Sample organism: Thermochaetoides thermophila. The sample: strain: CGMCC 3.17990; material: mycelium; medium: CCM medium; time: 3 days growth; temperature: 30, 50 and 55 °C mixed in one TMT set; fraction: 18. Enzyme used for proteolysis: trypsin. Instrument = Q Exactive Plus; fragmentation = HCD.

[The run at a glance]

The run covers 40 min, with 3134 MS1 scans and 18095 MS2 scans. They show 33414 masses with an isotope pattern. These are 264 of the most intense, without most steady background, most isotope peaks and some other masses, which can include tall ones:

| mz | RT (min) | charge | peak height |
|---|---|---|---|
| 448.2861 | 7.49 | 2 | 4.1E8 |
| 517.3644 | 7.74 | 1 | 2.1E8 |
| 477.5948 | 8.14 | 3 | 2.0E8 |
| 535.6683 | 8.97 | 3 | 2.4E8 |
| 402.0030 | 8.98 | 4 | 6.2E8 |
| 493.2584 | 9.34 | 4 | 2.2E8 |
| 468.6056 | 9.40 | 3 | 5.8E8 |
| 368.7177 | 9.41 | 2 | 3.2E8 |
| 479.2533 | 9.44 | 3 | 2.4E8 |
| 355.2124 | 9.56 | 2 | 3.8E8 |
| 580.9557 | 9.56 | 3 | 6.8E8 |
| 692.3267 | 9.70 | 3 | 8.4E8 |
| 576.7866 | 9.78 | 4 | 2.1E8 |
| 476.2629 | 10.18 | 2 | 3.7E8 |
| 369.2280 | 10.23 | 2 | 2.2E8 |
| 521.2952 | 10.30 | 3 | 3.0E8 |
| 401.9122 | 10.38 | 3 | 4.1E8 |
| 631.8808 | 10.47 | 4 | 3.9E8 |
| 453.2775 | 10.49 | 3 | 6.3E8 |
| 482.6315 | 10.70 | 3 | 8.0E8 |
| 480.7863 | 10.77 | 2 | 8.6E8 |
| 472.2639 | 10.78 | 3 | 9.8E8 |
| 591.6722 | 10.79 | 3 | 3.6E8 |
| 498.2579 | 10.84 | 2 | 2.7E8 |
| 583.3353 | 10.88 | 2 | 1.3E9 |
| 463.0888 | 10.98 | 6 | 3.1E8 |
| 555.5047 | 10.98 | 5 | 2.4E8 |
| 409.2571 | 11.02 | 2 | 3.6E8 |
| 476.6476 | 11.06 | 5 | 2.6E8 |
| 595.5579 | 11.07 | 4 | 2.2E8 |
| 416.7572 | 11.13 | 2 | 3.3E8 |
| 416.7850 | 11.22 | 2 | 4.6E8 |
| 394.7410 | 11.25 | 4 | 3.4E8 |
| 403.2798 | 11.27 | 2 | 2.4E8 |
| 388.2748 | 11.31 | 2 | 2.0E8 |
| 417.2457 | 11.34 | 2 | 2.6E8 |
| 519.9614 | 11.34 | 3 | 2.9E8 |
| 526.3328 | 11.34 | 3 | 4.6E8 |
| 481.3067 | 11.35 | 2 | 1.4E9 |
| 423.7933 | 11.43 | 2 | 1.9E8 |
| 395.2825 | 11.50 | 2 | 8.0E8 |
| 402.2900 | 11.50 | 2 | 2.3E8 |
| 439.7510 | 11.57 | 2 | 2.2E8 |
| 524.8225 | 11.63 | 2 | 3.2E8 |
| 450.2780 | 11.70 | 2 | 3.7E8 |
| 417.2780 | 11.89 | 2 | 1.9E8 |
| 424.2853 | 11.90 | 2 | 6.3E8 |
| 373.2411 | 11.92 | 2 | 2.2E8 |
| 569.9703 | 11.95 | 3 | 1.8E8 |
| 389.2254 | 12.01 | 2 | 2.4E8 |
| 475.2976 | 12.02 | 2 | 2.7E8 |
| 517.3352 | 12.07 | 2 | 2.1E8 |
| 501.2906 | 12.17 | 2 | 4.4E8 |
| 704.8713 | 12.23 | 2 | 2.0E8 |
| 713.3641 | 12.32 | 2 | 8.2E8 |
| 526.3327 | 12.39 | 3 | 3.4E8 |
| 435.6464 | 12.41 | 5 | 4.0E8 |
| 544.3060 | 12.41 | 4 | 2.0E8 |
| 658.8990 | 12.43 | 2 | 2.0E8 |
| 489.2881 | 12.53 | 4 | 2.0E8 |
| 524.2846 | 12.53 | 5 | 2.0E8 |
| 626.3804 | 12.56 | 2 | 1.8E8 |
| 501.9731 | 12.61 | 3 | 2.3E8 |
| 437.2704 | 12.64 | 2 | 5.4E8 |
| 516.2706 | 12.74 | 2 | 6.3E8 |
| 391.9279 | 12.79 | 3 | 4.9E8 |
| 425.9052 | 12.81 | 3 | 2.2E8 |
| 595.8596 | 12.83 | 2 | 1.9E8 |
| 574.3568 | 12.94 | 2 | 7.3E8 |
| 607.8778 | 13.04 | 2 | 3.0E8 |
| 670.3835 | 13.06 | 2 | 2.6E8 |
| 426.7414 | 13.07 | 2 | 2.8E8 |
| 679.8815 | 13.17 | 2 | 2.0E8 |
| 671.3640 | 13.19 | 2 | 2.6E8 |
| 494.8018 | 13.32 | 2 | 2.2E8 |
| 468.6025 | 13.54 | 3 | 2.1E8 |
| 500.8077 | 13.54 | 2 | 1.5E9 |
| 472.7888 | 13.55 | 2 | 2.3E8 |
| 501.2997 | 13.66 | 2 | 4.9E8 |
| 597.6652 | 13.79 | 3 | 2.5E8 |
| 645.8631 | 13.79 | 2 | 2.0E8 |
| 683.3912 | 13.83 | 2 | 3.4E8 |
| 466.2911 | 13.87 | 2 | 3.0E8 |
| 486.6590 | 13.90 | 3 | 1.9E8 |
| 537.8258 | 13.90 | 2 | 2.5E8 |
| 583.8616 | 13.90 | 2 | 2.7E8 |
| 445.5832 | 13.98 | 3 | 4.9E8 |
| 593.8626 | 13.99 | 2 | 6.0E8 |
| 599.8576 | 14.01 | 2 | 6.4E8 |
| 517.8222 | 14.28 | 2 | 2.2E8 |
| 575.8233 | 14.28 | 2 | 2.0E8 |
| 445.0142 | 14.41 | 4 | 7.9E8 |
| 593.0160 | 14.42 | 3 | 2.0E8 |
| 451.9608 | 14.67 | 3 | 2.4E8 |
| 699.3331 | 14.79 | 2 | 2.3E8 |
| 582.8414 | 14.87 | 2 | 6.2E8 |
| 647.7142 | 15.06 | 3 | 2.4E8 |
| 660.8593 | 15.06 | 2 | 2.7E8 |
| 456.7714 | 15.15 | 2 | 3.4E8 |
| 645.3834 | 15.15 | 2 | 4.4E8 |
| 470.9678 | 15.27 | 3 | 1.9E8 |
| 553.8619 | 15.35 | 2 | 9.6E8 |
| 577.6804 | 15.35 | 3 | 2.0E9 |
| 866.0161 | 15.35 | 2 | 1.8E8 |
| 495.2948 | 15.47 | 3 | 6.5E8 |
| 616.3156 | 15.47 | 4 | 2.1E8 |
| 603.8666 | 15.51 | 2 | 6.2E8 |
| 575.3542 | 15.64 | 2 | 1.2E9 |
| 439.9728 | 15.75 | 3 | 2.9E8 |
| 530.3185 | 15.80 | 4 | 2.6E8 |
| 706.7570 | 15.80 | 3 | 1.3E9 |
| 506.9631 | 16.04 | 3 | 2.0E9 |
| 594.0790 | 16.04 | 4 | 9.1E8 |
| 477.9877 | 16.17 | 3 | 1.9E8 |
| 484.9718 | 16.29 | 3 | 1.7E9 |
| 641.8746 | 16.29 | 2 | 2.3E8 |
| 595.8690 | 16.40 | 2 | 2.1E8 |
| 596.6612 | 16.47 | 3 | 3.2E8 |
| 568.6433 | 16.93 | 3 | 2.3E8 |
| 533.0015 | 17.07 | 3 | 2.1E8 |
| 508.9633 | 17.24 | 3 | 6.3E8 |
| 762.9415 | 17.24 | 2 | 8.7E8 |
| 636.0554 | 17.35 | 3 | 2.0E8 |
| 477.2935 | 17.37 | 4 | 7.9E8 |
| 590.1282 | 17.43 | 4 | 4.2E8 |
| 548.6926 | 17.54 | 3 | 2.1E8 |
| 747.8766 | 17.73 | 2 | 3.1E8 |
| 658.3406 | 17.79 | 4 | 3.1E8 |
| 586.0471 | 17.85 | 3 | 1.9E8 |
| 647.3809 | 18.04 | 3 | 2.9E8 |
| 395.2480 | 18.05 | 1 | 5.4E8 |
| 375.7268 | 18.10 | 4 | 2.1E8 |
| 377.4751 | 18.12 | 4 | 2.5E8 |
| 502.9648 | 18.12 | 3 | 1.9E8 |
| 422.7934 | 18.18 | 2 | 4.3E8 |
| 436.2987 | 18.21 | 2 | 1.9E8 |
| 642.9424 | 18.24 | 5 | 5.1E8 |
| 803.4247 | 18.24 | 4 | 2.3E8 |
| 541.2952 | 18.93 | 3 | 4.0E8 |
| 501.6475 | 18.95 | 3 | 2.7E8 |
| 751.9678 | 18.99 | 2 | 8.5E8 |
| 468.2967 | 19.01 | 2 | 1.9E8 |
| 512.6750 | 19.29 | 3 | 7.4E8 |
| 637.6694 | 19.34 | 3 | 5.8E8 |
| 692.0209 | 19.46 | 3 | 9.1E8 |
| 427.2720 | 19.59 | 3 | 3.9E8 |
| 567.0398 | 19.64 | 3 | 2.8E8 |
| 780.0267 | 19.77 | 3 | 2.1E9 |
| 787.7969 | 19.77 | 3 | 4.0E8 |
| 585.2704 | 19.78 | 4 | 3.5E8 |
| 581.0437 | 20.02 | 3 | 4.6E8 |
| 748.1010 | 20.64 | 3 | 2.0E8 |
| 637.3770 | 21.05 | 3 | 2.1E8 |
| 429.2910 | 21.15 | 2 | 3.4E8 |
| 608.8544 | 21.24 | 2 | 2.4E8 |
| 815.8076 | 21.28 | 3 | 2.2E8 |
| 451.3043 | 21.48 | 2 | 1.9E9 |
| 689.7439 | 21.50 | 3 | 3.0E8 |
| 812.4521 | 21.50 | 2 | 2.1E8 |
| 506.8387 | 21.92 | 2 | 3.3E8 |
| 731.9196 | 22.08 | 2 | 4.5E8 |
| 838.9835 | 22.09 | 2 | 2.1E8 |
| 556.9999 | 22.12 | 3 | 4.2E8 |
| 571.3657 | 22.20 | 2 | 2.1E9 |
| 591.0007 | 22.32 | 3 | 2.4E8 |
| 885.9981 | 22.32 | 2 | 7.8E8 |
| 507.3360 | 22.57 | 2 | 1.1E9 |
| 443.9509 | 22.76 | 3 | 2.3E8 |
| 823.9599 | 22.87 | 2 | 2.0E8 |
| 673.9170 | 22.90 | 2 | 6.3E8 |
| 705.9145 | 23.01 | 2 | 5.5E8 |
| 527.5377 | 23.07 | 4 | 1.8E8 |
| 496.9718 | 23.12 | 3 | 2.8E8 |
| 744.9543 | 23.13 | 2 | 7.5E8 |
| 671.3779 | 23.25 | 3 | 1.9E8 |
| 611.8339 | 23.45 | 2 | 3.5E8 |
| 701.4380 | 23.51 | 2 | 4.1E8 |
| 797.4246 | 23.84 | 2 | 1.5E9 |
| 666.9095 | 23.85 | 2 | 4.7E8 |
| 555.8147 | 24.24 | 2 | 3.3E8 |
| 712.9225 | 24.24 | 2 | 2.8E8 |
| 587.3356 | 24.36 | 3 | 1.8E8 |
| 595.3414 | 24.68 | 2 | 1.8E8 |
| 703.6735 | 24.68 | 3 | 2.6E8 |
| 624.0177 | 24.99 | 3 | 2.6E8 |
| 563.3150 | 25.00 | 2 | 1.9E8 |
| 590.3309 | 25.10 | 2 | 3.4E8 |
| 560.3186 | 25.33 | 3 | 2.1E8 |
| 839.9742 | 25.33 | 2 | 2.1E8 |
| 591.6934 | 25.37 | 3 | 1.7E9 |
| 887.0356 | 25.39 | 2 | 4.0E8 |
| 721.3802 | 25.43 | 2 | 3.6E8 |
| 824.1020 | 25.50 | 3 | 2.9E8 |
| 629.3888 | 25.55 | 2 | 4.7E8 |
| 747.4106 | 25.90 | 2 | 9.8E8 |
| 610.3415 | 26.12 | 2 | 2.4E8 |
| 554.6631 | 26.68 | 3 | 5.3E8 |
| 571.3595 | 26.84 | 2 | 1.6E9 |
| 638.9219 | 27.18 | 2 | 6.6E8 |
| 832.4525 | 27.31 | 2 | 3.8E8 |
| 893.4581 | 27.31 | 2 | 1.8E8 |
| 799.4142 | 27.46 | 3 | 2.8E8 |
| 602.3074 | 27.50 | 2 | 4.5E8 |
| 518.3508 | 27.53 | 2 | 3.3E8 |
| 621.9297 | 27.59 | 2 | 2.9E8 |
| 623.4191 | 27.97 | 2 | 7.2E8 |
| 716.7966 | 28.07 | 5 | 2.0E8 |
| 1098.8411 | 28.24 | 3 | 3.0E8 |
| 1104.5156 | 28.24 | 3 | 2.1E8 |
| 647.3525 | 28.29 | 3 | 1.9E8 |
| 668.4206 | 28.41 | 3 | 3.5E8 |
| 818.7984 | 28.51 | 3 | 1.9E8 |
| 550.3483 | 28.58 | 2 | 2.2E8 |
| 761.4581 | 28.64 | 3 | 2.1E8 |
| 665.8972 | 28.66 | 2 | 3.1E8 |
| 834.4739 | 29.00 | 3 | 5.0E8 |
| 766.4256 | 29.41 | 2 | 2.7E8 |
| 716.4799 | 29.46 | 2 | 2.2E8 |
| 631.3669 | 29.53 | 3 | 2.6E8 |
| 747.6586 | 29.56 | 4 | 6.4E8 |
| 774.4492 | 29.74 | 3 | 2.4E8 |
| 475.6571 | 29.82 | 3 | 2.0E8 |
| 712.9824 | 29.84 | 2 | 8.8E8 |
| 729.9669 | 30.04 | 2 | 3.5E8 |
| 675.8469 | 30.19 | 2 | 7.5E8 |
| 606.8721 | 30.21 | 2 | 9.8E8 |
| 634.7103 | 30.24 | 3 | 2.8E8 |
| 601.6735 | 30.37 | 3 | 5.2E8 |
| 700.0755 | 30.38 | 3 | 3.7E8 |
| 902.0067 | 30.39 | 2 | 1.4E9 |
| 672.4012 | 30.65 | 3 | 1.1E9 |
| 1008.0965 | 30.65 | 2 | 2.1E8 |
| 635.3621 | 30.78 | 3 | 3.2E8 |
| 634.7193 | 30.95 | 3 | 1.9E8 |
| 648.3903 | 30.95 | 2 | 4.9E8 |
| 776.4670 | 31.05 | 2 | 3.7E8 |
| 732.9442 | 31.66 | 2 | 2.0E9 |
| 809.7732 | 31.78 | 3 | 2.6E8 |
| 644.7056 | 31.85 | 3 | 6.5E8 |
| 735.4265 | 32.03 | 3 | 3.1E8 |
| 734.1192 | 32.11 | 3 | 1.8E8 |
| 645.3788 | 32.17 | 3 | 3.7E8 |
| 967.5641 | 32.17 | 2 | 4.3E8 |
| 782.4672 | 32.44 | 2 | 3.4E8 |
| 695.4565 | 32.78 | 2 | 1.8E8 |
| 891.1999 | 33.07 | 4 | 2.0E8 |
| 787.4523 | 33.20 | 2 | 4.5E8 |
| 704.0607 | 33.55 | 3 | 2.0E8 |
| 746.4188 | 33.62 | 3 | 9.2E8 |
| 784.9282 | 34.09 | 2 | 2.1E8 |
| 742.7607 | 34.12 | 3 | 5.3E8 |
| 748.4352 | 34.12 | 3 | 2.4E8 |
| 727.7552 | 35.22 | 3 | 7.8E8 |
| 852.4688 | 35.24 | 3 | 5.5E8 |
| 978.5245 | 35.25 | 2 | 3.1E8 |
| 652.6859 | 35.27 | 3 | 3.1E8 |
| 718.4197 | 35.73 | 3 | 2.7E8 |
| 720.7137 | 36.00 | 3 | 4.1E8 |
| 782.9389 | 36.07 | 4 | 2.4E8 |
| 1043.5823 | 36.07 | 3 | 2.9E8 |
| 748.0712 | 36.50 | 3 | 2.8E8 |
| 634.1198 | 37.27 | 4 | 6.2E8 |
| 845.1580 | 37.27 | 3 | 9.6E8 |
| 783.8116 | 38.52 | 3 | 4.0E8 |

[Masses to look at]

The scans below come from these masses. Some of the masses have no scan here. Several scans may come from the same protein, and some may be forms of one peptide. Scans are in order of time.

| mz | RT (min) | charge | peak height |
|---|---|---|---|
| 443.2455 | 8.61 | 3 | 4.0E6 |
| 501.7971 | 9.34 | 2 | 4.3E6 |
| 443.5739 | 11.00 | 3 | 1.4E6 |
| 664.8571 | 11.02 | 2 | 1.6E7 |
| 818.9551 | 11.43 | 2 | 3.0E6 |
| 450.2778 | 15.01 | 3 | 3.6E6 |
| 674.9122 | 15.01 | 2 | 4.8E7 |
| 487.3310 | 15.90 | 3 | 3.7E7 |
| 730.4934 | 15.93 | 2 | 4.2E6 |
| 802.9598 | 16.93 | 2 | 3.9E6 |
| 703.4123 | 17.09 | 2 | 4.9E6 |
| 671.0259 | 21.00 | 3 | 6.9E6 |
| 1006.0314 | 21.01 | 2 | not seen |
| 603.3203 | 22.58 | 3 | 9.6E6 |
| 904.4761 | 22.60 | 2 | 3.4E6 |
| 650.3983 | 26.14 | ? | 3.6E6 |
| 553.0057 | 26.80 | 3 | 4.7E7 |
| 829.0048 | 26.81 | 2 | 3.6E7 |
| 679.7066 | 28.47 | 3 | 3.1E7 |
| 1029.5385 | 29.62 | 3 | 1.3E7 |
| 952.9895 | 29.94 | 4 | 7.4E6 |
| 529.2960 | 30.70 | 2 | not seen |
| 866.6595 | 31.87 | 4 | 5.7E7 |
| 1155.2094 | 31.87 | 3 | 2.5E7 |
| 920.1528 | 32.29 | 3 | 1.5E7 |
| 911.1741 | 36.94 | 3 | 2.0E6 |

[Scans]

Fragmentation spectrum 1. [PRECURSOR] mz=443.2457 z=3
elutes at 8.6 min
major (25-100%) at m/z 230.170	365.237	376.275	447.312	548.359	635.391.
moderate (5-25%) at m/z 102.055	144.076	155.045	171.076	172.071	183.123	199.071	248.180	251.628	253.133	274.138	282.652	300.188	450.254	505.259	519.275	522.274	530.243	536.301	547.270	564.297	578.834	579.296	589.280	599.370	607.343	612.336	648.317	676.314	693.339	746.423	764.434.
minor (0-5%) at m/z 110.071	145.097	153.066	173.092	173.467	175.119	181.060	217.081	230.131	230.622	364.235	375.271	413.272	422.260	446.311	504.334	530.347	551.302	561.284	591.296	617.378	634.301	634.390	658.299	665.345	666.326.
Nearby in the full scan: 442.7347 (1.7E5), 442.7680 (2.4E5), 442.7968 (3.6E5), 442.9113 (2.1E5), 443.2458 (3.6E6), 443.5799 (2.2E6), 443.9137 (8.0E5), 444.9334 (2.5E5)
Labelled peaks: {"y2+": 447.31, "y1+": 376.28, "y3+": 548.36, "y4+": 635.39, "whole tag": 230.17, "b3+": 564.30, "b3-NH3+": 547.27, "y5+": 764.43, "b4-NH3+": 676.31, "imm E": 102.06, "a3+": 536.30, "b4+": 693.34, "y5-H2O+": 746.42, "internal-ES-H2O": 199.07, "y4-H2O+": 617.38, "y3-H2O+": 530.35, "a4+": 665.35, "internal-TA": 173.09, "internal-ES": 217.08, "internal-TA-CO": 145.10}
Proposed peptide: (+229.16)-NGYESTAK(+229.16)
Probability: 0.99
Lower-ranked matches: n/a
From: Glucoamylase (CTHT_0002240, G0RZA2, Chaetomium thermophilum)

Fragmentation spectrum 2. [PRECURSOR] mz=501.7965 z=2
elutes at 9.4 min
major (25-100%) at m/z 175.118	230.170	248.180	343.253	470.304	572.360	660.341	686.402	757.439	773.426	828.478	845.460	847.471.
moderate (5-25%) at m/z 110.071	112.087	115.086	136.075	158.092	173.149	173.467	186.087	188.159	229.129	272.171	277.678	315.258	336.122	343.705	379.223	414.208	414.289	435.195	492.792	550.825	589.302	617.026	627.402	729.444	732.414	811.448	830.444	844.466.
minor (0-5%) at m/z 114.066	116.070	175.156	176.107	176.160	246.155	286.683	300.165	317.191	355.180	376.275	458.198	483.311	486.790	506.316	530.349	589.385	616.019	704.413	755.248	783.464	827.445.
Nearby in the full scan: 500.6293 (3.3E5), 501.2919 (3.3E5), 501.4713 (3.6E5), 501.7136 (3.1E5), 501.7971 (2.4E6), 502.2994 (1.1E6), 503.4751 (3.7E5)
Labelled peaks: {"y1+": 175.12, "whole tag": 230.17, "b5+": 686.40, "y7+": 660.34, "b6+": 757.44, "b7+": 828.48, "b1+": 343.25, "b4+": 572.36, "a1+": 315.26, "y6+": 589.30, "y1-NH3+": 158.09, "b2+": 414.29, "y2-NH3+": 229.13, "a6+": 729.44, "imm R-NH3": 112.09, "precursor-H2O++": 492.79, "y4-NH3+": 414.21, "internal-AN": 186.09, "b7-NH3+": 811.45, "y3-NH3+": 300.17, "b3-H2O+": 483.31, "y3+": 317.19, "y2+": 246.16}
Proposed peptide: (+229.16)-LASANAAR
Probability: 0.99
Lower-ranked matches: n/a
From: Nucleoporin NUP159 (NUP159, G0SBS8, Chaetomium thermophilum)

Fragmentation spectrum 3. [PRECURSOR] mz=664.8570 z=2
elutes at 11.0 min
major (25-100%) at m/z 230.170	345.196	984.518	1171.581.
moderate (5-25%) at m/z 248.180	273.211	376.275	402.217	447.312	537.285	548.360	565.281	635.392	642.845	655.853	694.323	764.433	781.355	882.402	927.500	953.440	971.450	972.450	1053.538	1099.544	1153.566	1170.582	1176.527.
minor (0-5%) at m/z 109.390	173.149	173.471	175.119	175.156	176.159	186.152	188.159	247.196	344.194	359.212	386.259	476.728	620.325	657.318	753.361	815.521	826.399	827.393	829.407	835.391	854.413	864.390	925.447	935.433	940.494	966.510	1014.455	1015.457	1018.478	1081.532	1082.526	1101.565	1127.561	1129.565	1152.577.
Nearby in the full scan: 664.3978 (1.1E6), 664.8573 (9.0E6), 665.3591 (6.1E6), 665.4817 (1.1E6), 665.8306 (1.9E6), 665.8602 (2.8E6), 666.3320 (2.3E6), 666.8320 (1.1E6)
Relative to scan 1, this peptide measures about 0.98 Da heavier. The peaks in common include scan 1's y1+, y2+, y3+, y4+ and y5+. Moved by the same mass: that scan's b3+ to 565.28, b4+ to 694.32.
Labelled peaks: {"b1+": 345.20, "y7+": 984.52, "whole tag": 230.17, "y4+": 635.39, "y1+": 376.28, "b4+": 694.32, "y2+": 447.31, "precursor-H2O++": 655.85, "b7+": 953.44, "y3+": 548.36, "y5+": 764.43, "b3+": 565.28, "b6+": 882.40, "b5+": 781.36, "y6+": 927.50, "b2+": 402.22, "a3+": 537.29, "y7-H2O+": 966.51, "a6+": 854.41, "b6-H2O+": 864.39, "a7+": 925.45, "b7-H2O+": 935.43, "a5+": 753.36}
Proposed peptide: (+229.16)-N(+0.98)GYESTAK(+229.16)
Probability: 0.99
Lower-ranked matches: n/a
From: Glucoamylase (CTHT_0002240, G0RZA2, Chaetomium thermophilum)

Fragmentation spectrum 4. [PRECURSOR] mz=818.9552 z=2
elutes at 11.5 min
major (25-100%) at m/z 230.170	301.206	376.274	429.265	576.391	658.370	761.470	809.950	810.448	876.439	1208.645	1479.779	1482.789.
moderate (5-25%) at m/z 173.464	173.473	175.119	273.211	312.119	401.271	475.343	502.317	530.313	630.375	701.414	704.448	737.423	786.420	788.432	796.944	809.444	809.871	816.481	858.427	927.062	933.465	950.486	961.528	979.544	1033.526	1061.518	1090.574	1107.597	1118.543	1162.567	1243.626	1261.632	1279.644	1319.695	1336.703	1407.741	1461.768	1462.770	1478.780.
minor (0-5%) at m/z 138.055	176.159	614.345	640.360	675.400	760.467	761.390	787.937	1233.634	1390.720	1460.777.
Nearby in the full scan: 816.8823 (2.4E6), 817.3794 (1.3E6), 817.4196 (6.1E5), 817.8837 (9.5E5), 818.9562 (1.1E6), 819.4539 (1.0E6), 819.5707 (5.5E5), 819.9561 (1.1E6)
Labelled peaks: {"y5+": 761.47, "precursor-NH3++": 810.45, "whole tag": 230.17, "precursor-H2O++": 809.95, "b5+": 876.44, "y1+": 376.27, "b4+": 658.37, "b2+": 429.27, "y3+": 576.39, "b1+": 301.21, "y8+": 1208.65, "b3+": 530.31, "b7+": 1061.52, "b9+": 1261.63, "y2+": 475.34, "y6+": 979.54, "b8+": 1162.57, "y9+": 1336.70, "b5-H2O+": 858.43, "b6+": 933.47, "y7+": 1107.60, "y6-H2O+": 961.53, "a4+": 630.38, "y4+": 704.45, "a7+": 1033.53, "a1+": 273.21, "a2+": 401.27, "b9-H2O+": 1243.63, "a3+": 502.32, "y7-NH3+": 1090.57, "b4-H2O+": 640.36, "a9+": 1233.63}
Proposed peptide: (+229.16)-AQTQW(+31.99)GQTVK(+229.16)
Probability: 0.90
Lower-ranked matches: n/a
From: Glucoamylase (CTHT_0002240, G0RZA2, Chaetomium thermophilum)

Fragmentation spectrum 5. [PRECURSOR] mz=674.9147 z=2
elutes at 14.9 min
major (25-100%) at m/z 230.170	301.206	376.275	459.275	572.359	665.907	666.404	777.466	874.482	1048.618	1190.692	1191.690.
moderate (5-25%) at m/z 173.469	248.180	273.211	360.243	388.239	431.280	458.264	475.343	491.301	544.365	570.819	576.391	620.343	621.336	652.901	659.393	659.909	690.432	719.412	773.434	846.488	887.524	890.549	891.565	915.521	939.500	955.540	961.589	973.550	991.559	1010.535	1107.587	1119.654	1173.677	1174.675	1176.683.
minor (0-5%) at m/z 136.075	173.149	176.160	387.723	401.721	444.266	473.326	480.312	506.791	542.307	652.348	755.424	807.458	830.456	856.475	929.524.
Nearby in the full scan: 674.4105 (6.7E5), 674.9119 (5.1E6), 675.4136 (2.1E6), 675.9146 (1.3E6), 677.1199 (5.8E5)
Labelled peaks: {"whole tag": 230.17, "y1+": 376.28, "y5+": 777.47, "precursor-NH3++": 666.40, "y8+": 1048.62, "b4+": 572.36, "b3+": 459.28, "b1+": 301.21, "precursor-H2O++": 665.91, "b7+": 874.48, "b8+": 973.55, "y6+": 890.55, "b2+": 388.24, "b5+": 659.39, "y4+": 690.43, "y3+": 576.39, "y7+": 961.59, "y2+": 475.34, "b6+": 773.43, "a1+": 273.21, "a3+": 431.28, "a4+": 544.37, "b8-H2O+": 955.54, "a7+": 846.49, "a2+": 360.24, "b7-H2O+": 856.48, "b6-H2O+": 755.42}
Proposed peptide: (+229.16)-ASALSNTVK(+229.16)
Probability: 0.99
Lower-ranked matches: n/a
From: Proliferating cell nuclear antigen (CTHT_0061010, G0SF70, Chaetomium thermophilum)

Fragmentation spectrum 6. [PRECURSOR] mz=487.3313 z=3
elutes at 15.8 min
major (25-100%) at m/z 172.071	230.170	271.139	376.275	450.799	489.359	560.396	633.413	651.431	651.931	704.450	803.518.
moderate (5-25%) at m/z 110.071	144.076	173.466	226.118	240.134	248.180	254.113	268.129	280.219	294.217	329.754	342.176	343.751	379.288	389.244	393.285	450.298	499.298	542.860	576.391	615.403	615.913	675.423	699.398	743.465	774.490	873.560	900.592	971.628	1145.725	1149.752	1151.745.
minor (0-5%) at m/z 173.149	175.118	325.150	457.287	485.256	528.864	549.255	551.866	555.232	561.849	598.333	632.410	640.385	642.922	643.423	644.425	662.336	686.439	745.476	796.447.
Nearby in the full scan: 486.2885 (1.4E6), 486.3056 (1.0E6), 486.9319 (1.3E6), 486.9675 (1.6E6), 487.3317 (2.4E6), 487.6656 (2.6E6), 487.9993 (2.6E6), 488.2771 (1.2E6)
Labelled peaks: {"b4++": 450.80, "y1+": 376.28, "y3+": 560.40, "whole tag": 230.17, "y2+": 489.36, "y4+": 675.42, "b2++": 343.75, "y5+": 774.49, "b3++": 393.29, "b1++": 294.22, "b6++": 542.86, "y6+": 873.56, "b4+": 900.59, "b5+": 971.63}
Proposed peptide: (+229.16)-K(+229.16)VVDAIK(+229.16)
Probability: 0.99
Lower-ranked matches: n/a
From: Proliferating cell nuclear antigen (CTHT_0061010, G0SF70, Chaetomium thermophilum)

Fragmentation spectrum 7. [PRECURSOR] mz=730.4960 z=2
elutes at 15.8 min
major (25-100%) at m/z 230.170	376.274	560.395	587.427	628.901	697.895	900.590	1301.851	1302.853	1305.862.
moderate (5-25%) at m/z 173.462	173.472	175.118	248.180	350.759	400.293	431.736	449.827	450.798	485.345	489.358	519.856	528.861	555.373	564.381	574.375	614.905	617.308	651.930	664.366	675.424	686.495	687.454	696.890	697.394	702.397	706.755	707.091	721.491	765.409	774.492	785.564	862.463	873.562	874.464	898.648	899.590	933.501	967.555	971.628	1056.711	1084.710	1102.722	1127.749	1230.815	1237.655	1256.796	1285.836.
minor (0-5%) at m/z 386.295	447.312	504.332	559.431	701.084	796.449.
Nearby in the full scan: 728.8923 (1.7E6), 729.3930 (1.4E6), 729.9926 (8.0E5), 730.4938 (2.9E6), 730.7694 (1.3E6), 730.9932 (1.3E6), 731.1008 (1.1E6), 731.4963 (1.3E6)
Same neutral mass as scan 6, in a different charge state and at about the same time. The peaks in common include scan 6's b4++, b5+, y1+, y2+, y3+, y4+, y5+ and y6+.
Labelled peaks: {"b4+": 900.59, "y3+": 560.40, "whole tag": 230.17, "y1+": 376.27, "b1+": 587.43, "b6+": 1084.71, "y6+": 873.56, "b5+": 971.63, "y5+": 774.49, "b2+": 686.50, "y4+": 675.42, "a6+": 1056.71, "b3+": 785.56, "b4++": 450.80, "precursor-H2O++": 721.49, "y2+": 489.36, "a1+": 559.43}
Proposed peptide: (+229.16)-K(+229.16)VVDAIK(+229.16)
Probability: 0.99
Lower-ranked matches: n/a
From: Proliferating cell nuclear antigen (CTHT_0061010, G0SF70, Chaetomium thermophilum)

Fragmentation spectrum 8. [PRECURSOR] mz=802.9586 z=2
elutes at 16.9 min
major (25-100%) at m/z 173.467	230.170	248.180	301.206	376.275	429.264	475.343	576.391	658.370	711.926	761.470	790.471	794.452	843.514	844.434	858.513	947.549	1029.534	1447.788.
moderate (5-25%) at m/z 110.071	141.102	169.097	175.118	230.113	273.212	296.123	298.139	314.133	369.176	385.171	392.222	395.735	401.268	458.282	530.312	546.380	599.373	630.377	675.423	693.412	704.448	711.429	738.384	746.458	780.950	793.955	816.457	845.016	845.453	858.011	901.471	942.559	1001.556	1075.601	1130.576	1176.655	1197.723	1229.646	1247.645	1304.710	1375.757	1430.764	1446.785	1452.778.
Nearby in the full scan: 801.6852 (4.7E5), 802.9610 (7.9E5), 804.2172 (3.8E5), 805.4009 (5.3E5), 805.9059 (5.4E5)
Relative to scan 4, the neutral mass is about 31.99 Da lighter. Shared peaks include scan 4's b2+, b3+, b4+, y1+, y2+, y3+, y4+ and y5+. Shifted by that mass: scan 4's b6+ to 901.47, b7+ to 1029.53, b8+ to 1130.58, b9+ to 1229.65, y6+ to 947.55.
Labelled peaks: {"y1+": 376.28, "whole tag": 230.17, "b4+": 658.37, "y5+": 761.47, "y6+": 947.55, "precursor-NH3++": 794.45, "b1+": 301.21, "b2+": 429.26, "y2+": 475.34, "y3+": 576.39, "b7+": 1029.53, "b9+": 1229.65, "b8+": 1130.58, "y7+": 1075.60, "precursor-H2O++": 793.96, "b6+": 901.47, "y9+": 1304.71, "y8+": 1176.66, "a1+": 273.21, "y4+": 704.45, "b3+": 530.31, "a4+": 630.38, "internal-QT": 230.11, "a2+": 401.27}
Proposed peptide: (+229.16)-AQTQWGQTVK(+229.16)
Probability: 0.99
Lower-ranked matches: n/a
From: Glucoamylase (CTHT_0002240, G0RZA2, Chaetomium thermophilum)

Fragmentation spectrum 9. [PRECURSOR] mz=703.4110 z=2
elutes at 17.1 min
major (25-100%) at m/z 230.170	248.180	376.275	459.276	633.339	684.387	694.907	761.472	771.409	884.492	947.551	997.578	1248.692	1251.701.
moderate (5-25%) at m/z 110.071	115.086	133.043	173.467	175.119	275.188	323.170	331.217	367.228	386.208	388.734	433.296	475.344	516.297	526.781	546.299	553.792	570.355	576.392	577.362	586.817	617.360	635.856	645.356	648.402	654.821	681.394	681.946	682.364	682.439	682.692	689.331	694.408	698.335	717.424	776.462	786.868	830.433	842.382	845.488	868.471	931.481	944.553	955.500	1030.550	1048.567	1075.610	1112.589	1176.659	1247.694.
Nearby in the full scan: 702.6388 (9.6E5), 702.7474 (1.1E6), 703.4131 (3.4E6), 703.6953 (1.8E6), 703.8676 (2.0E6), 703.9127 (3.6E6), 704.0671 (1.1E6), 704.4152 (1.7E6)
Relative to scan 8, this peptide measures about 199.10 Da lighter. The peaks in common include scan 8's y1+, y2+, y3+, y5+, y6+ and y7+. Shifted by that mass: scan 8's b3+ to 331.22 (b1+ here), b4+ to 459.28 (b2+ here), b7+ to 830.43 (b5+ here), b8+ to 931.48 (b6+ here), b9+ to 1030.55 (b7+ here).
Labelled peaks: {"whole tag": 230.17, "y1+": 376.28, "y5+": 761.47, "y6+": 947.55, "b2+": 459.28, "b1+": 331.22, "y3+": 576.39, "b5+": 830.43, "b6+": 931.48, "y7+": 1075.61, "precursor-H2O++": 694.41, "b7+": 1030.55, "b3+": 645.36, "a3+": 617.36, "y2+": 475.34}
Proposed peptide: (+229.16)-TQWGQTVK(+229.16)
Probability: 0.99
Lower-ranked matches: n/a
From: Glucoamylase (CTHT_0002240, G0RZA2, Chaetomium thermophilum)

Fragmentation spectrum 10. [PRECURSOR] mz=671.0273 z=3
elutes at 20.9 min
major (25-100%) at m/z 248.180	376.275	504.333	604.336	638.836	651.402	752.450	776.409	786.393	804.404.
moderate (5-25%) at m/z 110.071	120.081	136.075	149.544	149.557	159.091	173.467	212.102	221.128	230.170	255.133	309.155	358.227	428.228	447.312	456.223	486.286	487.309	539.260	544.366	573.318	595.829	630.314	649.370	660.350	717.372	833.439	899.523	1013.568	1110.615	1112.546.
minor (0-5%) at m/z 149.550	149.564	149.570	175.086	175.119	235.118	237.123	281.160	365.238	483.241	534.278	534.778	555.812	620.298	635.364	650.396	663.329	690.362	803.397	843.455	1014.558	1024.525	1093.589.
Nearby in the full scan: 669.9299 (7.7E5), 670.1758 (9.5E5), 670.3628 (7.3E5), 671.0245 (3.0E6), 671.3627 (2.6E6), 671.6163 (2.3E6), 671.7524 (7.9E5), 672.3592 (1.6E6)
Labelled peaks: {"b6+": 804.40, "y3+": 651.40, "y2+": 504.33, "y1+": 376.28, "y4+": 752.45, "b6-H2O+": 786.39, "a6+": 776.41, "y8++": 604.34, "imm F": 120.08, "b5+": 717.37, "whole tag": 230.17, "internal-PPN": 309.16, "y7+": 1110.62, "y5+": 899.52, "b3+": 573.32, "b9+": 1112.55, "b2+": 486.29, "b4+": 660.35, "y2-NH3+": 487.31, "y6+": 1013.57, "y8-NH3++": 595.83, "internal-PPNF": 456.22, "b1+": 358.23, "internal-PN": 212.10, "y7++": 555.81, "y7-NH3+": 1093.59}
Proposed peptide: (+229.16)-QQSSGSPPNFTFQK(+229.16)
Probability: 0.99
Lower-ranked matches: n/a
From: Nucleoporin NUP159 (NUP159, G0SBS8, Chaetomium thermophilum)

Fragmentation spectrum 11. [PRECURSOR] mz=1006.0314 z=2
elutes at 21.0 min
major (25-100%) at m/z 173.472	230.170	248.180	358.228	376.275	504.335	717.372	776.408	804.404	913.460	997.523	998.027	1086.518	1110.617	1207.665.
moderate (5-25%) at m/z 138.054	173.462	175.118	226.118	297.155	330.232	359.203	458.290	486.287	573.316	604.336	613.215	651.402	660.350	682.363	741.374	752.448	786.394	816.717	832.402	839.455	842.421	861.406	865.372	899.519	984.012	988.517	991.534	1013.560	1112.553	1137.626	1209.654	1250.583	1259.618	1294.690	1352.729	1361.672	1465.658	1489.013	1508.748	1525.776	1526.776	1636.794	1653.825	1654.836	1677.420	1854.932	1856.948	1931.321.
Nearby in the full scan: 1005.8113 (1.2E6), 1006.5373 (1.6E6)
Same neutral mass as scan 10, at another charge and at about the same time. The peaks in common include that scan's y1+, y2+, y3+, y4+, y5+, y6+, y7+ and y8++.
Labelled peaks: {"b6+": 804.40, "y8+": 1207.67, "whole tag": 230.17, "precursor-NH3++ isotope": 998.03, "a6+": 776.41, "y1+": 376.28, "b1+": 358.23, "precursor-NH3++": 997.52, "b5+": 717.37, "y2+": 504.34, "y7+": 1110.62, "b3+": 573.32, "b2+": 486.29, "y4+": 752.45, "y8++": 604.34, "y3+": 651.40, "b4+": 660.35, "b9+": 1112.55, "a1+": 330.23, "y6+": 1013.56, "y9+": 1294.69, "y5+": 899.52, "b6-H2O+": 786.39, "a2+": 458.29, "b10+": 1259.62, "y12+ isotope": 1526.78, "y12-NH3+": 1508.75, "y12+": 1525.78}
Proposed peptide: (+229.16)-QQSSGSPPNFTFQK(+229.16)
Probability: 0.99
Lower-ranked matches: n/a
From: Nucleoporin NUP159 (NUP159, G0SBS8, Chaetomium thermophilum)

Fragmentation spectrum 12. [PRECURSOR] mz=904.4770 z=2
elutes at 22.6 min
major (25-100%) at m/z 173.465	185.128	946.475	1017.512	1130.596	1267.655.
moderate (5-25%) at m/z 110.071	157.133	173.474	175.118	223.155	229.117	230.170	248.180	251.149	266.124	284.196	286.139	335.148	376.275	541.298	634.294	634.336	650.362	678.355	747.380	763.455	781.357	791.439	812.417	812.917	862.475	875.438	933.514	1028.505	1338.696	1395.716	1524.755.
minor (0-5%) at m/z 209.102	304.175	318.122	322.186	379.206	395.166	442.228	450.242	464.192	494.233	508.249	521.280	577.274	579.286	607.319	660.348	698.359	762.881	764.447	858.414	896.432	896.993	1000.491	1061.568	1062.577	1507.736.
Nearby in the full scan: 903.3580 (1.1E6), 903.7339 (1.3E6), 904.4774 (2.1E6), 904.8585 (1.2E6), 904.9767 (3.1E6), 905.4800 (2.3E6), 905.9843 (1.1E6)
Labelled peaks: {"y9+": 1017.51, "y10+": 1130.60, "y8+": 946.48, "y11+": 1267.66, "b2+": 185.13, "b7+": 678.36, "a7+": 650.36, "y13+": 1395.72, "imm H": 110.07, "y2+": 335.15, "y6+": 747.38, "y7+": 875.44, "y14+": 1524.76, "a2+": 157.13, "b8+": 791.44, "y1+": 175.12, "y5+": 634.29, "y11++": 634.34, "b9+": 862.48, "internal-HL": 251.15, "b3+": 284.20, "y15++ isotope": 812.92, "y12+": 1338.70, "internal-GAH": 266.12, "internal-VEG": 286.14, "internal-HL-CO": 223.16, "b6+": 541.30, "b10+": 933.51, "y15++": 812.42, "internal-VE": 229.12, "y3+": 464.19, "internal-EGAH": 395.17, "y7-NH3+": 858.41, "b11+ isotope": 1062.58, "internal-AHL": 322.19, "y13++": 698.36, "y2-NH3+": 318.12, "internal-AH": 209.10, "y14++": 762.88, "b11+": 1061.57, "y4+": 577.27, "y9-NH3+": 1000.49, "b7-H2O+": 660.35, "internal-GAHL": 379.21, "y14-NH3+": 1507.74}
Proposed peptide: ALVEGAHLAAQLGLEC(+57.02)R
Probability: 0.99
Lower-ranked matches: n/a
From: Glucoamylase (CTHT_0002240, G0RZA2, Chaetomium thermophilum)

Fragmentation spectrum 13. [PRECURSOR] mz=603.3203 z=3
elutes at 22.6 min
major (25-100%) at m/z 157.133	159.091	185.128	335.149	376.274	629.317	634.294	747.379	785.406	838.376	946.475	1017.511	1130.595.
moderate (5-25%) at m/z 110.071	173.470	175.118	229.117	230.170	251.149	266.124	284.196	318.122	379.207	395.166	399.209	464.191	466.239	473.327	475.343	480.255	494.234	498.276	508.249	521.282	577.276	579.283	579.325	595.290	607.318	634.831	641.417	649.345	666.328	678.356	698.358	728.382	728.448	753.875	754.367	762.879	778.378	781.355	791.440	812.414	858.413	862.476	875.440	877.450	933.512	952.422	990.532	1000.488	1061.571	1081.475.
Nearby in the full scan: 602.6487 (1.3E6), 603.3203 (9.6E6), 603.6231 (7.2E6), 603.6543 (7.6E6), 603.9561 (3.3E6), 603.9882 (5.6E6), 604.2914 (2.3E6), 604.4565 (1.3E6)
The same neutral mass as scan 12, in a different charge state and at about the same time. Recurring here: scan 12's y6+, y7+, y8+, y9+, y10+, y13++, y14++ and y15++.
Labelled peaks: {"y5+": 634.29, "a2+": 157.13, "y9+": 1017.51, "b2+": 185.13, "y6+": 747.38, "y8+": 946.48, "y10+": 1130.60, "y2+": 335.15, "b7+": 678.36, "y7+": 875.44, "y15++": 812.41, "y3+": 464.19, "b11+": 1061.57, "y1+": 175.12, "imm H": 110.07, "b10+": 933.51, "b9+": 862.48, "y4+": 577.28, "b8+": 791.44, "internal-EGAH": 395.17, "internal-GAH": 266.12, "y14++": 762.88, "y7-NH3+": 858.41, "y14-H2O++": 753.88, "internal-VE": 229.12, "y9-NH3+": 1000.49, "y14-NH3++": 754.37, "internal-HL": 251.15, "internal-GAHL": 379.21, "y13++": 698.36, "y2-NH3+": 318.12, "b3+": 284.20}
Proposed peptide: ALVEGAHLAAQLGLEC(+57.02)R
Probability: 0.99
Lower-ranked matches: n/a
From: Glucoamylase (CTHT_0002240, G0RZA2, Chaetomium thermophilum)

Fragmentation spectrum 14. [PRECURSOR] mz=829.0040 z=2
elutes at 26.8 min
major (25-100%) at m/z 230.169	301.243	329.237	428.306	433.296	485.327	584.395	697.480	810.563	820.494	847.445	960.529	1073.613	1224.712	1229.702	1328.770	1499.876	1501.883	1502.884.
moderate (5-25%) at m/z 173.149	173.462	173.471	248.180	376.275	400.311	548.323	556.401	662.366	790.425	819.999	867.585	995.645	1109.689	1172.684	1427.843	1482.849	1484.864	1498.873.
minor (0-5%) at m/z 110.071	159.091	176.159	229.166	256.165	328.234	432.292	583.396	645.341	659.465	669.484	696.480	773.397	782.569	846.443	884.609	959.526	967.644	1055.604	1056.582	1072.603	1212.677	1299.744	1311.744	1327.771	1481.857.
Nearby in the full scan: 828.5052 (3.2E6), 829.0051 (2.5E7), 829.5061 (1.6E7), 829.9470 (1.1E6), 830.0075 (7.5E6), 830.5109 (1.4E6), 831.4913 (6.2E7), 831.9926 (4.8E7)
Labelled peaks: {"y2+": 433.30, "y6+": 847.45, "whole tag": 230.17, "b1+": 329.24, "b5+": 697.48, "b4+": 584.40, "y10+": 1229.70, "y7+": 960.53, "y11+": 1328.77, "y8+": 1073.61, "b2+": 428.31, "b6+": 810.56, "b3+": 485.33, "b10+": 1224.71, "a1+": 301.24, "precursor-NH3++": 820.49, "y4+": 662.37, "a4+": 556.40, "precursor-H2O++": 820.00, "y5+": 790.43, "y1+": 376.28, "b7+": 867.59, "y3+": 548.32, "b8+": 995.65, "y9+": 1172.68, "a2+": 400.31, "b9+": 1109.69, "y11-NH3+": 1311.74, "y5-NH3+": 773.40, "a5+": 669.48, "a8+": 967.64, "a6+": 782.57, "y8-NH3+": 1056.58, "y4-NH3+": 645.34, "y10-NH3+": 1212.68, "internal-VGV": 256.17, "y8-H2O+": 1055.60}
Proposed peptide: (+229.16)-VVGVLLGQNDGK(+229.16)
Probability: 0.99
Lower-ranked matches: n/a
From: 26S proteasome regulatory subunit-like protein (CTHT_0005020, G0RY12, Chaetomium thermophilum)

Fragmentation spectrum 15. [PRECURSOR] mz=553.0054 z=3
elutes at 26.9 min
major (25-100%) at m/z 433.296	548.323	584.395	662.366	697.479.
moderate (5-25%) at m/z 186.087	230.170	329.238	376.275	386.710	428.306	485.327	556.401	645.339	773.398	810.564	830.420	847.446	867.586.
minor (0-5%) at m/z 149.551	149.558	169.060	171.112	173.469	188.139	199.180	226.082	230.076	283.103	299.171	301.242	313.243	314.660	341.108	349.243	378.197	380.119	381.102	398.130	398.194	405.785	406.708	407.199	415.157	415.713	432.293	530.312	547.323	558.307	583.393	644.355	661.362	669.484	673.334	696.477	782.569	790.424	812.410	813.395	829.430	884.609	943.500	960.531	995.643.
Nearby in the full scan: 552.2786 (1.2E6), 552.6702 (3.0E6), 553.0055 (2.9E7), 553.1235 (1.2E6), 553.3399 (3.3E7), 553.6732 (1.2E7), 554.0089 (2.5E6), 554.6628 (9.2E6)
Same neutral mass as scan 14, at another charge and at about the same time. The peaks in common include that scan's b8+, y1+, y2+, y3+, y4+, y5+, y6+ and y7+.
Labelled peaks: {"b5+": 697.48, "b4+": 584.40, "y2+": 433.30, "y4+": 662.37, "y3+": 548.32, "b6+": 810.56, "b3+": 485.33, "y6+": 847.45, "y6-NH3+": 830.42, "b7+": 867.59, "a4+": 556.40, "y1+": 376.28, "y4-NH3+": 645.34, "whole tag": 230.17, "internal-GQ": 186.09, "b1+": 329.24, "y5-NH3+": 773.40, "b2+": 428.31, "y5-H2O++": 386.71, "a5+": 669.48, "y5+": 790.42, "y6-NH3++": 415.71, "b8+": 995.64, "y7+": 960.53, "y4-H2O+": 644.36, "internal-LGQ": 299.17, "internal-LG": 171.11, "y3-H2O+": 530.31, "a1+": 301.24, "y6-H2O+": 829.43, "y7-NH3+": 943.50, "a6+": 782.57, "internal-ND": 230.08, "internal-GQND": 415.16}
Proposed peptide: (+229.16)-VVGVLLGQNDGK(+229.16)
Probability: 0.99
Lower-ranked matches: n/a
From: 26S proteasome regulatory subunit-like protein (CTHT_0005020, G0RY12, Chaetomium thermophilum)

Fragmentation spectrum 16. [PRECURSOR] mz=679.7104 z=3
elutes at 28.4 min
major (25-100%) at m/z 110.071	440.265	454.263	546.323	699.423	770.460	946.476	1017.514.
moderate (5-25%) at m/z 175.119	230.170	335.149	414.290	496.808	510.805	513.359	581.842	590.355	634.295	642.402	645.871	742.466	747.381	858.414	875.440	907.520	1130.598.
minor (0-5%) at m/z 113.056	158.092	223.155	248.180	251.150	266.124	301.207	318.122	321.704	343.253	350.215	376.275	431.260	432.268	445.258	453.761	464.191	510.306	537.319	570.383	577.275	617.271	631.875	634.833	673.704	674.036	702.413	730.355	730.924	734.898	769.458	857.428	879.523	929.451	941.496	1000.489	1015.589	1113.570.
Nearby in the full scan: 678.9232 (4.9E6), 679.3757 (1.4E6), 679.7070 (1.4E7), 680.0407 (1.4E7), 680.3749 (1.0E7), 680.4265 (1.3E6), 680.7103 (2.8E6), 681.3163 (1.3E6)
Against scan 12, this peptide measures about 229.17 Da heavier. Shared peaks include scan 12's y3+, y4+, y5+, y6+, y7+, y8+, y9+ and y10+. Shifted by that mass: that scan's b2+ to 414.29, b3+ to 513.36, b6+ to 770.46, b7+ to 907.52.
Labelled peaks: {"b6+": 770.46, "b7++": 454.26, "imm H": 110.07, "y9+": 1017.51, "y8+": 946.48, "b5+": 699.42, "b9++": 546.32, "y5+": 634.30, "b8++": 510.81, "y10+": 1130.60, "y6+": 747.38, "y7+": 875.44, "a6+": 742.47, "y2+": 335.15, "b10++": 581.84, "b11++": 645.87, "b4+": 642.40, "b3+": 513.36, "whole tag": 230.17, "b2+": 414.29, "b7+": 907.52, "y7-NH3+": 858.41, "y1+": 175.12, "y2-NH3+": 318.12, "internal-HL": 251.15, "internal-HL-CO": 223.16, "y3+": 464.19, "b1+": 301.21, "b13++": 730.92, "y9-NH3+": 1000.49, "y4+": 577.28, "precursor-NH3+++": 674.04, "b7-H2O++": 445.26, "b12++": 702.41, "y7-H2O+": 857.43, "a7+": 879.52, "y5-NH3+": 617.27, "y8-NH3+": 929.45, "internal-GAH": 266.12, "b9-H2O++": 537.32, "precursor-H2O+++": 673.70, "y6-NH3+": 730.36, "y10-NH3+": 1113.57, "y1-NH3+": 158.09}
Proposed peptide: (+229.16)-ALVEGAHLAAQLGLEC(+57.02)R
Probability: 0.99
Lower-ranked matches: n/a
From: Glucoamylase (CTHT_0002240, G0RZA2, Chaetomium thermophilum)

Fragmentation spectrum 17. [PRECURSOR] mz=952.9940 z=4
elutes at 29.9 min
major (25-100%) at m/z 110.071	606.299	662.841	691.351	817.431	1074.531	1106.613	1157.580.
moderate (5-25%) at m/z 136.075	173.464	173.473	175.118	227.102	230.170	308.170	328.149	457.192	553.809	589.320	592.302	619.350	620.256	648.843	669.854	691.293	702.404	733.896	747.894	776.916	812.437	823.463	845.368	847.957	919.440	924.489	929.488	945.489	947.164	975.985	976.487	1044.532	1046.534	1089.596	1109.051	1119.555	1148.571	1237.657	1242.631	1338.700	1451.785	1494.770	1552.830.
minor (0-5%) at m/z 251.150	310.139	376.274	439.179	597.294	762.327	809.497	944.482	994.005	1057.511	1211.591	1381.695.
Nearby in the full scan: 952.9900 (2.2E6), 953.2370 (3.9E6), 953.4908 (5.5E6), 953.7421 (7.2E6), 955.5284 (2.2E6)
Labelled peaks: {"b10++": 691.35, "y18++": 1157.58, "b7+": 1074.53, "b8++": 606.30, "y7+": 1106.61, "imm H": 110.07, "b9++": 662.84, "b5+": 817.43, "b11++": 747.89, "y9+": 1338.70, "b3+": 589.32, "b6+": 945.49, "whole tag": 230.17, "y16++": 1044.53, "y20++": 1242.63, "internal-PETE": 457.19, "y8+": 1237.66, "b4+": 702.40, "b15++ isotope": 976.49, "y14++": 929.49, "internal-PE": 227.10, "y10+": 1451.79, "internal-PETEY": 620.26, "y12++": 812.44, "y13++": 847.96, "b15++": 975.99, "a7+": 1046.53, "b18-H2O++": 1119.56, "y1+": 175.12, "y18-H2O++": 1148.57, "internal-PET": 328.15, "y11+": 1552.83, "y11++": 776.92, "y7++": 553.81, "y17++": 1109.05, "imm Y": 136.08, "internal-PETEYA": 691.29, "y9++": 669.85, "y7-NH3+": 1089.60, "b11+": 1494.77, "internal-HLG": 308.17, "b16++": 1057.51, "b8+": 1211.59, "b8-H2O++": 597.29, "y15++": 994.01, "internal-PET-H2O": 310.14, "internal-HL": 251.15, "b10+": 1381.70}
Proposed peptide: (+229.16)-LMDIDQEHLGIPETEYAATITMPSNEFK(+229.16)R picked at isotope +1
Probability: 0.90
Lower-ranked matches: n/a
From: Proliferating cell nuclear antigen (CTHT_0061010, G0SF70, Chaetomium thermophilum)

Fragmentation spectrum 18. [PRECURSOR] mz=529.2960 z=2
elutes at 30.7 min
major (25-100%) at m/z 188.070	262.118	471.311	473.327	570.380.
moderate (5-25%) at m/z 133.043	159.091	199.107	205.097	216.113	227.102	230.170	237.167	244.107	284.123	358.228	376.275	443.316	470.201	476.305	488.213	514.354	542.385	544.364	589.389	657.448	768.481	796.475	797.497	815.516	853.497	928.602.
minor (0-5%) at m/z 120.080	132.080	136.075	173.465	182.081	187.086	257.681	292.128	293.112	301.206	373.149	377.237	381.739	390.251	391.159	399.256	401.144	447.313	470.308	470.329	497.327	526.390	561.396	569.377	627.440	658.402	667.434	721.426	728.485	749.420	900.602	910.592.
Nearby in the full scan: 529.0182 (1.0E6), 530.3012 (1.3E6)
Labelled peaks: {"b4+": 570.38, "b3+": 471.31, "y2+": 262.12, "y1+": 205.10, "b6+": 796.48, "internal-PE": 227.10, "y4+": 488.21, "a3+": 443.32, "a4+": 542.39, "b7+": 853.50, "internal-PE-CO": 199.11, "internal-PEG": 284.12, "b2+": 358.23, "imm W": 159.09, "a6+": 768.48, "whole tag": 230.17, "y4-H2O+": 470.20, "y2-H2O+": 244.11, "b1+": 301.21, "y1-H2O+": 187.09, "y3+": 391.16, "b5+": 667.43, "y3-H2O+": 373.15}
Proposed peptide: (+229.16)-AGIVPEGW
Probability: 0.99
Lower-ranked matches: n/a
From: Glucoamylase (CTHT_0002240, G0RZA2, Chaetomium thermophilum)

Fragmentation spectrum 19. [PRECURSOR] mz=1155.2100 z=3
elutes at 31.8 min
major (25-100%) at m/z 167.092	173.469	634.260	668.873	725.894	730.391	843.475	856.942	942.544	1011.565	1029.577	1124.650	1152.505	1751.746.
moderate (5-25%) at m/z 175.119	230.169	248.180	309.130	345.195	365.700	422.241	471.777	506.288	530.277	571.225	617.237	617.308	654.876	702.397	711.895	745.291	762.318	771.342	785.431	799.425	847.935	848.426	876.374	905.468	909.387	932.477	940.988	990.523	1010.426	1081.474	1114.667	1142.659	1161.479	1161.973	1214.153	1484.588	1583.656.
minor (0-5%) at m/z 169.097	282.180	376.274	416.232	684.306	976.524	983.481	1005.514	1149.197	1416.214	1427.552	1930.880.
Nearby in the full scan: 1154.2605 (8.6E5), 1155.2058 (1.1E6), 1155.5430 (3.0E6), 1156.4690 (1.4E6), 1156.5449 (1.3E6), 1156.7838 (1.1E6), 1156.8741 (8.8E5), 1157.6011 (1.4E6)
Labelled peaks: {"b13++": 856.94, "b11++": 725.89, "b8+": 1029.58, "b7+": 942.54, "b6+": 843.48, "b5+": 730.39, "b10++": 668.87, "y5+": 634.26, "b9-H2O+": 1124.65, "b8-H2O+": 1011.57, "y16+": 1751.75, "y10+": 1152.51, "internal-H(+57.02)NFD": 571.23, "y13+": 1484.59, "b9+": 1142.66, "b12++": 799.43, "b4+": 617.31, "b15++": 940.99, "y1+": 175.12, "b13-NH3++": 848.43, "whole tag": 230.17, "internal-H(+57.02)N": 309.13, "b16++": 990.52, "y8+": 1010.43, "b1+": 345.20, "y20++ isotope": 1161.97, "y6+": 762.32, "y7+": 909.39, "b3+": 530.28, "y14+": 1583.66, "a5+": 702.40, "b15-NH3++": 932.48, "y9+": 1081.47, "y16++": 876.37, "b14++": 905.47, "y5-NH3+": 617.24, "b13-H2O++": 847.94, "y20++": 1161.48, "y6-NH3+": 745.29, "a9+": 1114.67, "y12+": 1427.55, "precursor-H2O+++": 1149.20, "b2+": 416.23, "internal-PA": 169.10}
Proposed peptide: (+229.16)-DANSILVSIH(+57.02)NFDPAVGC(+57.02)DAATFQPC(+57.02)SDR
Probability: 0.90
Lower-ranked matches: n/a
From: Glucoamylase (CTHT_0002240, G0RZA2, Chaetomium thermophilum)

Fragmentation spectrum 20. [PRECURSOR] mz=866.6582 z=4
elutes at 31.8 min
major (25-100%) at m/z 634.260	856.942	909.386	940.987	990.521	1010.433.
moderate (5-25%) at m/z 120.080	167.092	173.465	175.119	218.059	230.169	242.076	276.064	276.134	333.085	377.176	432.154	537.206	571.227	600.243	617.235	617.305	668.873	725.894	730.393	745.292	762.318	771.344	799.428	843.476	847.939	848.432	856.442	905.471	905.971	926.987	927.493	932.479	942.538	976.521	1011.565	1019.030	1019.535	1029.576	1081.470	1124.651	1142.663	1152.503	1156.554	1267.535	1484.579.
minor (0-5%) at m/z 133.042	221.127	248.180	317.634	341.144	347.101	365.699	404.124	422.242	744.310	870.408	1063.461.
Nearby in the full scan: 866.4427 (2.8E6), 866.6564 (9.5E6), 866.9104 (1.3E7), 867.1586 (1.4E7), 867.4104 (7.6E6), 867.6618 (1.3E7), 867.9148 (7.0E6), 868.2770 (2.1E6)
Same neutral mass as scan 19, at another charge and at about the same time. Shared peaks include that scan's y1+, y5+, y6+, y7+, y8+, y9+, y10+ and y13+.
Labelled peaks: {"b13++": 856.94, "b15++": 940.99, "y5+": 634.26, "y8+": 1010.43, "y7+": 909.39, "b16++": 990.52, "y9+": 1081.47, "y6+": 762.32, "b11++": 725.89, "b12++": 799.43, "b14++ isotope": 905.97, "b10++": 668.87, "b5+": 730.39, "b17++ isotope": 1019.54, "b6+": 843.48, "internal-GC(+57.02)D": 333.09, "b14++": 905.47, "b15-NH3++": 932.48, "b4+": 617.31, "y1+": 175.12, "imm F": 120.08, "b17++": 1019.03, "b8+": 1029.58, "b9-H2O+": 1124.65, "b7+": 942.54, "y5-NH3+": 617.24, "b13-NH3++": 848.43, "internal-H(+57.02)NFD": 571.23, "y6-NH3+": 745.29, "y10+": 1152.50, "y11+": 1267.54, "internal-PAVGC(+57.02)D": 600.24, "b19++": 1156.55, "internal-C(+57.02)D": 276.06, "internal-FQ": 276.13, "b9+": 1142.66, "internal-VGC(+57.02)D": 432.15, "internal-GC(+57.02)": 218.06, "b8-H2O+": 1011.57, "y3+": 377.18, "y13+": 1484.58, "y4+": 537.21, "whole tag": 230.17, "b13-H2O++": 847.94, "internal-C(+57.02)DA": 347.10, "y9-H2O+": 1063.46, "y5++": 317.63, "imm C(cam)": 133.04, "internal-GC(+57.02)DA": 404.12, "y6-H2O+": 744.31}
Proposed peptide: (+229.16)-DANSILVSIH(+57.02)NFDPAVGC(+57.02)DAATFQPC(+57.02)SDR
Probability: 0.90
Lower-ranked matches: n/a
From: Glucoamylase (CTHT_0002240, G0RZA2, Chaetomium thermophilum)

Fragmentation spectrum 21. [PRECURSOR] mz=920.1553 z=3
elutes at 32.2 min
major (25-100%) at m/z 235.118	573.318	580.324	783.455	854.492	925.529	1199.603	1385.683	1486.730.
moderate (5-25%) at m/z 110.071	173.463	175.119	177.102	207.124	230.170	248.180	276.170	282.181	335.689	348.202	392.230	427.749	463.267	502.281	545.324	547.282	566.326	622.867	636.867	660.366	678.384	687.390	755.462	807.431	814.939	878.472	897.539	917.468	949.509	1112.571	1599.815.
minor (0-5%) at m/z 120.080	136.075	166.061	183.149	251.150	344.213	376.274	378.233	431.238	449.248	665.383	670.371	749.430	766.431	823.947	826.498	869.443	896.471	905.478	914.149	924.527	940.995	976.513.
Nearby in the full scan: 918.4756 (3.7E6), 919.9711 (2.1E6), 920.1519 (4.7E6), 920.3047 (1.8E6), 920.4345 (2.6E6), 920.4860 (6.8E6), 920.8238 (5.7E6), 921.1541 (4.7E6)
Labelled peaks: {"b8+": 925.53, "b4+": 573.32, "b10++": 580.32, "b7+": 854.49, "y11+": 1199.60, "internal-PH": 235.12, "y12+": 1385.68, "y13+": 1486.73, "b6+": 783.46, "internal-PH-CO": 207.12, "y10+": 1112.57, "y9+": 949.51, "b12++": 687.39, "b12-H2O++": 678.38, "y8+": 878.47, "b11++": 636.87, "y1+": 175.12, "y7+": 807.43, "whole tag": 230.17, "y14+": 1599.82, "imm H": 110.07, "b14-H2O++": 814.94, "y16++": 917.47, "a8+": 897.54, "internal-PHL": 348.20, "b3+": 502.28, "a6+": 755.46, "y5+": 547.28, "internal-API": 282.18, "y6+": 660.37, "a4+": 545.32, "precursor-H2O+++": 914.15, "b16++": 941.00, "b17++": 976.51, "b1+": 344.21, "b15-H2O++": 896.47, "b14++": 823.95, "imm F": 120.08, "b5+": 670.37, "imm Y": 136.08, "internal-PHLT": 449.25, "internal-HL": 251.15, "b15++": 905.48, "b6-NH3+": 766.43, "a7+": 826.50}
Proposed peptide: (+229.16)-NTGAPIAAPHLTWSYAAFITAAER
Probability: 0.99
Lower-ranked matches: n/a
From: Glucoamylase (CTHT_0002240, G0RZA2, Chaetomium thermophilum)

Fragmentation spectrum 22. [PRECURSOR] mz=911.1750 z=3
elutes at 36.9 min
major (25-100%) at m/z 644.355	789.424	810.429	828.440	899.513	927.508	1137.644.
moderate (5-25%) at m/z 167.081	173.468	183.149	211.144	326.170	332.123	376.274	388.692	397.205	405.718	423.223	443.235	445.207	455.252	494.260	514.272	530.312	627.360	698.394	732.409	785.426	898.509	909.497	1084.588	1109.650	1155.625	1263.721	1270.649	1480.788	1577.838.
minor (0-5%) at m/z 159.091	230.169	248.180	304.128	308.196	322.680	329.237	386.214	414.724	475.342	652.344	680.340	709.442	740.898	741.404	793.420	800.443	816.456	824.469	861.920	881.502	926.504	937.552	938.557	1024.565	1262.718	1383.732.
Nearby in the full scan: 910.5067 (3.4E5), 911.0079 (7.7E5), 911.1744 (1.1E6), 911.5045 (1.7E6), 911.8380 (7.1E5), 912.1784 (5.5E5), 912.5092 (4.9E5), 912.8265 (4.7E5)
Labelled peaks: none
Proposed peptide: no peptide assigned

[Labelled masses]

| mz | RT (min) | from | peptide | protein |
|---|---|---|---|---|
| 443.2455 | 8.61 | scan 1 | (+229.16)-NGYESTAK(+229.16) | Glucoamylase (G0RZA2) |
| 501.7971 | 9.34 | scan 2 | (+229.16)-LASANAAR | NUP159 |
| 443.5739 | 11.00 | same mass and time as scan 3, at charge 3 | (+229.16)-N(+0.98)GYESTAK(+229.16) | Glucoamylase (G0RZA2) |
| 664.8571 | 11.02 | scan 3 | (+229.16)-N(+0.98)GYESTAK(+229.16) | Glucoamylase (G0RZA2) |
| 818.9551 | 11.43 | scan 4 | (+229.16)-AQTQW(+31.99)GQTVK(+229.16) | Glucoamylase (G0RZA2) |
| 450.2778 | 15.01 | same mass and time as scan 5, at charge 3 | (+229.16)-ASALSNTVK(+229.16) | CTHT_0061010 |
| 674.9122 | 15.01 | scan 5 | (+229.16)-ASALSNTVK(+229.16) | CTHT_0061010 |
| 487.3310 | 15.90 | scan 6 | (+229.16)-K(+229.16)VVDAIK(+229.16) | CTHT_0061010 |
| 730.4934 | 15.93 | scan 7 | (+229.16)-K(+229.16)VVDAIK(+229.16) | CTHT_0061010 |
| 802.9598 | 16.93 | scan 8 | (+229.16)-AQTQWGQTVK(+229.16) | Glucoamylase (G0RZA2) |
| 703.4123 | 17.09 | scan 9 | (+229.16)-TQWGQTVK(+229.16) | Glucoamylase (G0RZA2) |
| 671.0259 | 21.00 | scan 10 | (+229.16)-QQSSGSPPNFTFQK(+229.16) | NUP159 |
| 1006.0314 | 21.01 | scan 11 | (+229.16)-QQSSGSPPNFTFQK(+229.16) | NUP159 |
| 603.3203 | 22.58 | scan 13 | ALVEGAHLAAQLGLEC(+57.02)R | Glucoamylase (G0RZA2) |
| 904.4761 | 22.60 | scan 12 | ALVEGAHLAAQLGLEC(+57.02)R | Glucoamylase (G0RZA2) |
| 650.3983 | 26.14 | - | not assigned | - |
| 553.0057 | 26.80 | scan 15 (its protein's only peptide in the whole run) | (+229.16)-VVGVLLGQNDGK(+229.16) | 26S proteasome regulatory subunit-like protein (G0RY12) (rests on one peptide) |
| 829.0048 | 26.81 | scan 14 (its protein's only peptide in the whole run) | (+229.16)-VVGVLLGQNDGK(+229.16) | 26S proteasome regulatory subunit-like protein (G0RY12) (rests on one peptide) |
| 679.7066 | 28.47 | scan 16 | (+229.16)-ALVEGAHLAAQLGLEC(+57.02)R | Glucoamylase (G0RZA2) |
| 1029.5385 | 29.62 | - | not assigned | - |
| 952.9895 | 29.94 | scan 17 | (+229.16)-LMDIDQEHLGIPETEYAATITMPSNEFK(+229.16)R picked at isotope +1 | CTHT_0061010 |
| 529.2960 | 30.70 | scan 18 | (+229.16)-AGIVPEGW | Glucoamylase (G0RZA2) |
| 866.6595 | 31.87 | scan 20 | (+229.16)-DANSILVSIH(+57.02)NFDPAVGC(+57.02)DAATFQPC(+57.02)SDR | Glucoamylase (G0RZA2) |
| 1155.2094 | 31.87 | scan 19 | (+229.16)-DANSILVSIH(+57.02)NFDPAVGC(+57.02)DAATFQPC(+57.02)SDR | Glucoamylase (G0RZA2) |
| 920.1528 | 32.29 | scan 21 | (+229.16)-NTGAPIAAPHLTWSYAAFITAAER | Glucoamylase (G0RZA2) |
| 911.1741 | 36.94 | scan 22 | not assigned | - |

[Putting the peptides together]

- Scans 1, 3, 4, 8, 9, 12, 13, 16, 18, 19, 20 and 21: 7 peptides of Glucoamylase (CTHT_0002240, G0RZA2, Chaetomium thermophilum). These scans cover residues 212-219, 262-278, 316-344, 476-499, 501-508 and 573-582 of its 667 residues.
- Scans 2, 10 and 11: 2 peptides of Nucleoporin NUP159 (NUP159, G0SBS8, Chaetomium thermophilum). These scans cover residues 286-299 and 1310-1317 of its 1481 residues.
- Scans 5, 6, 7 and 17: 3 peptides of Proliferating cell nuclear antigen (CTHT_0061010, G0SF70, Chaetomium thermophilum). These scans cover residues 14-20, 118-146 and 218-226 of its 259 residues.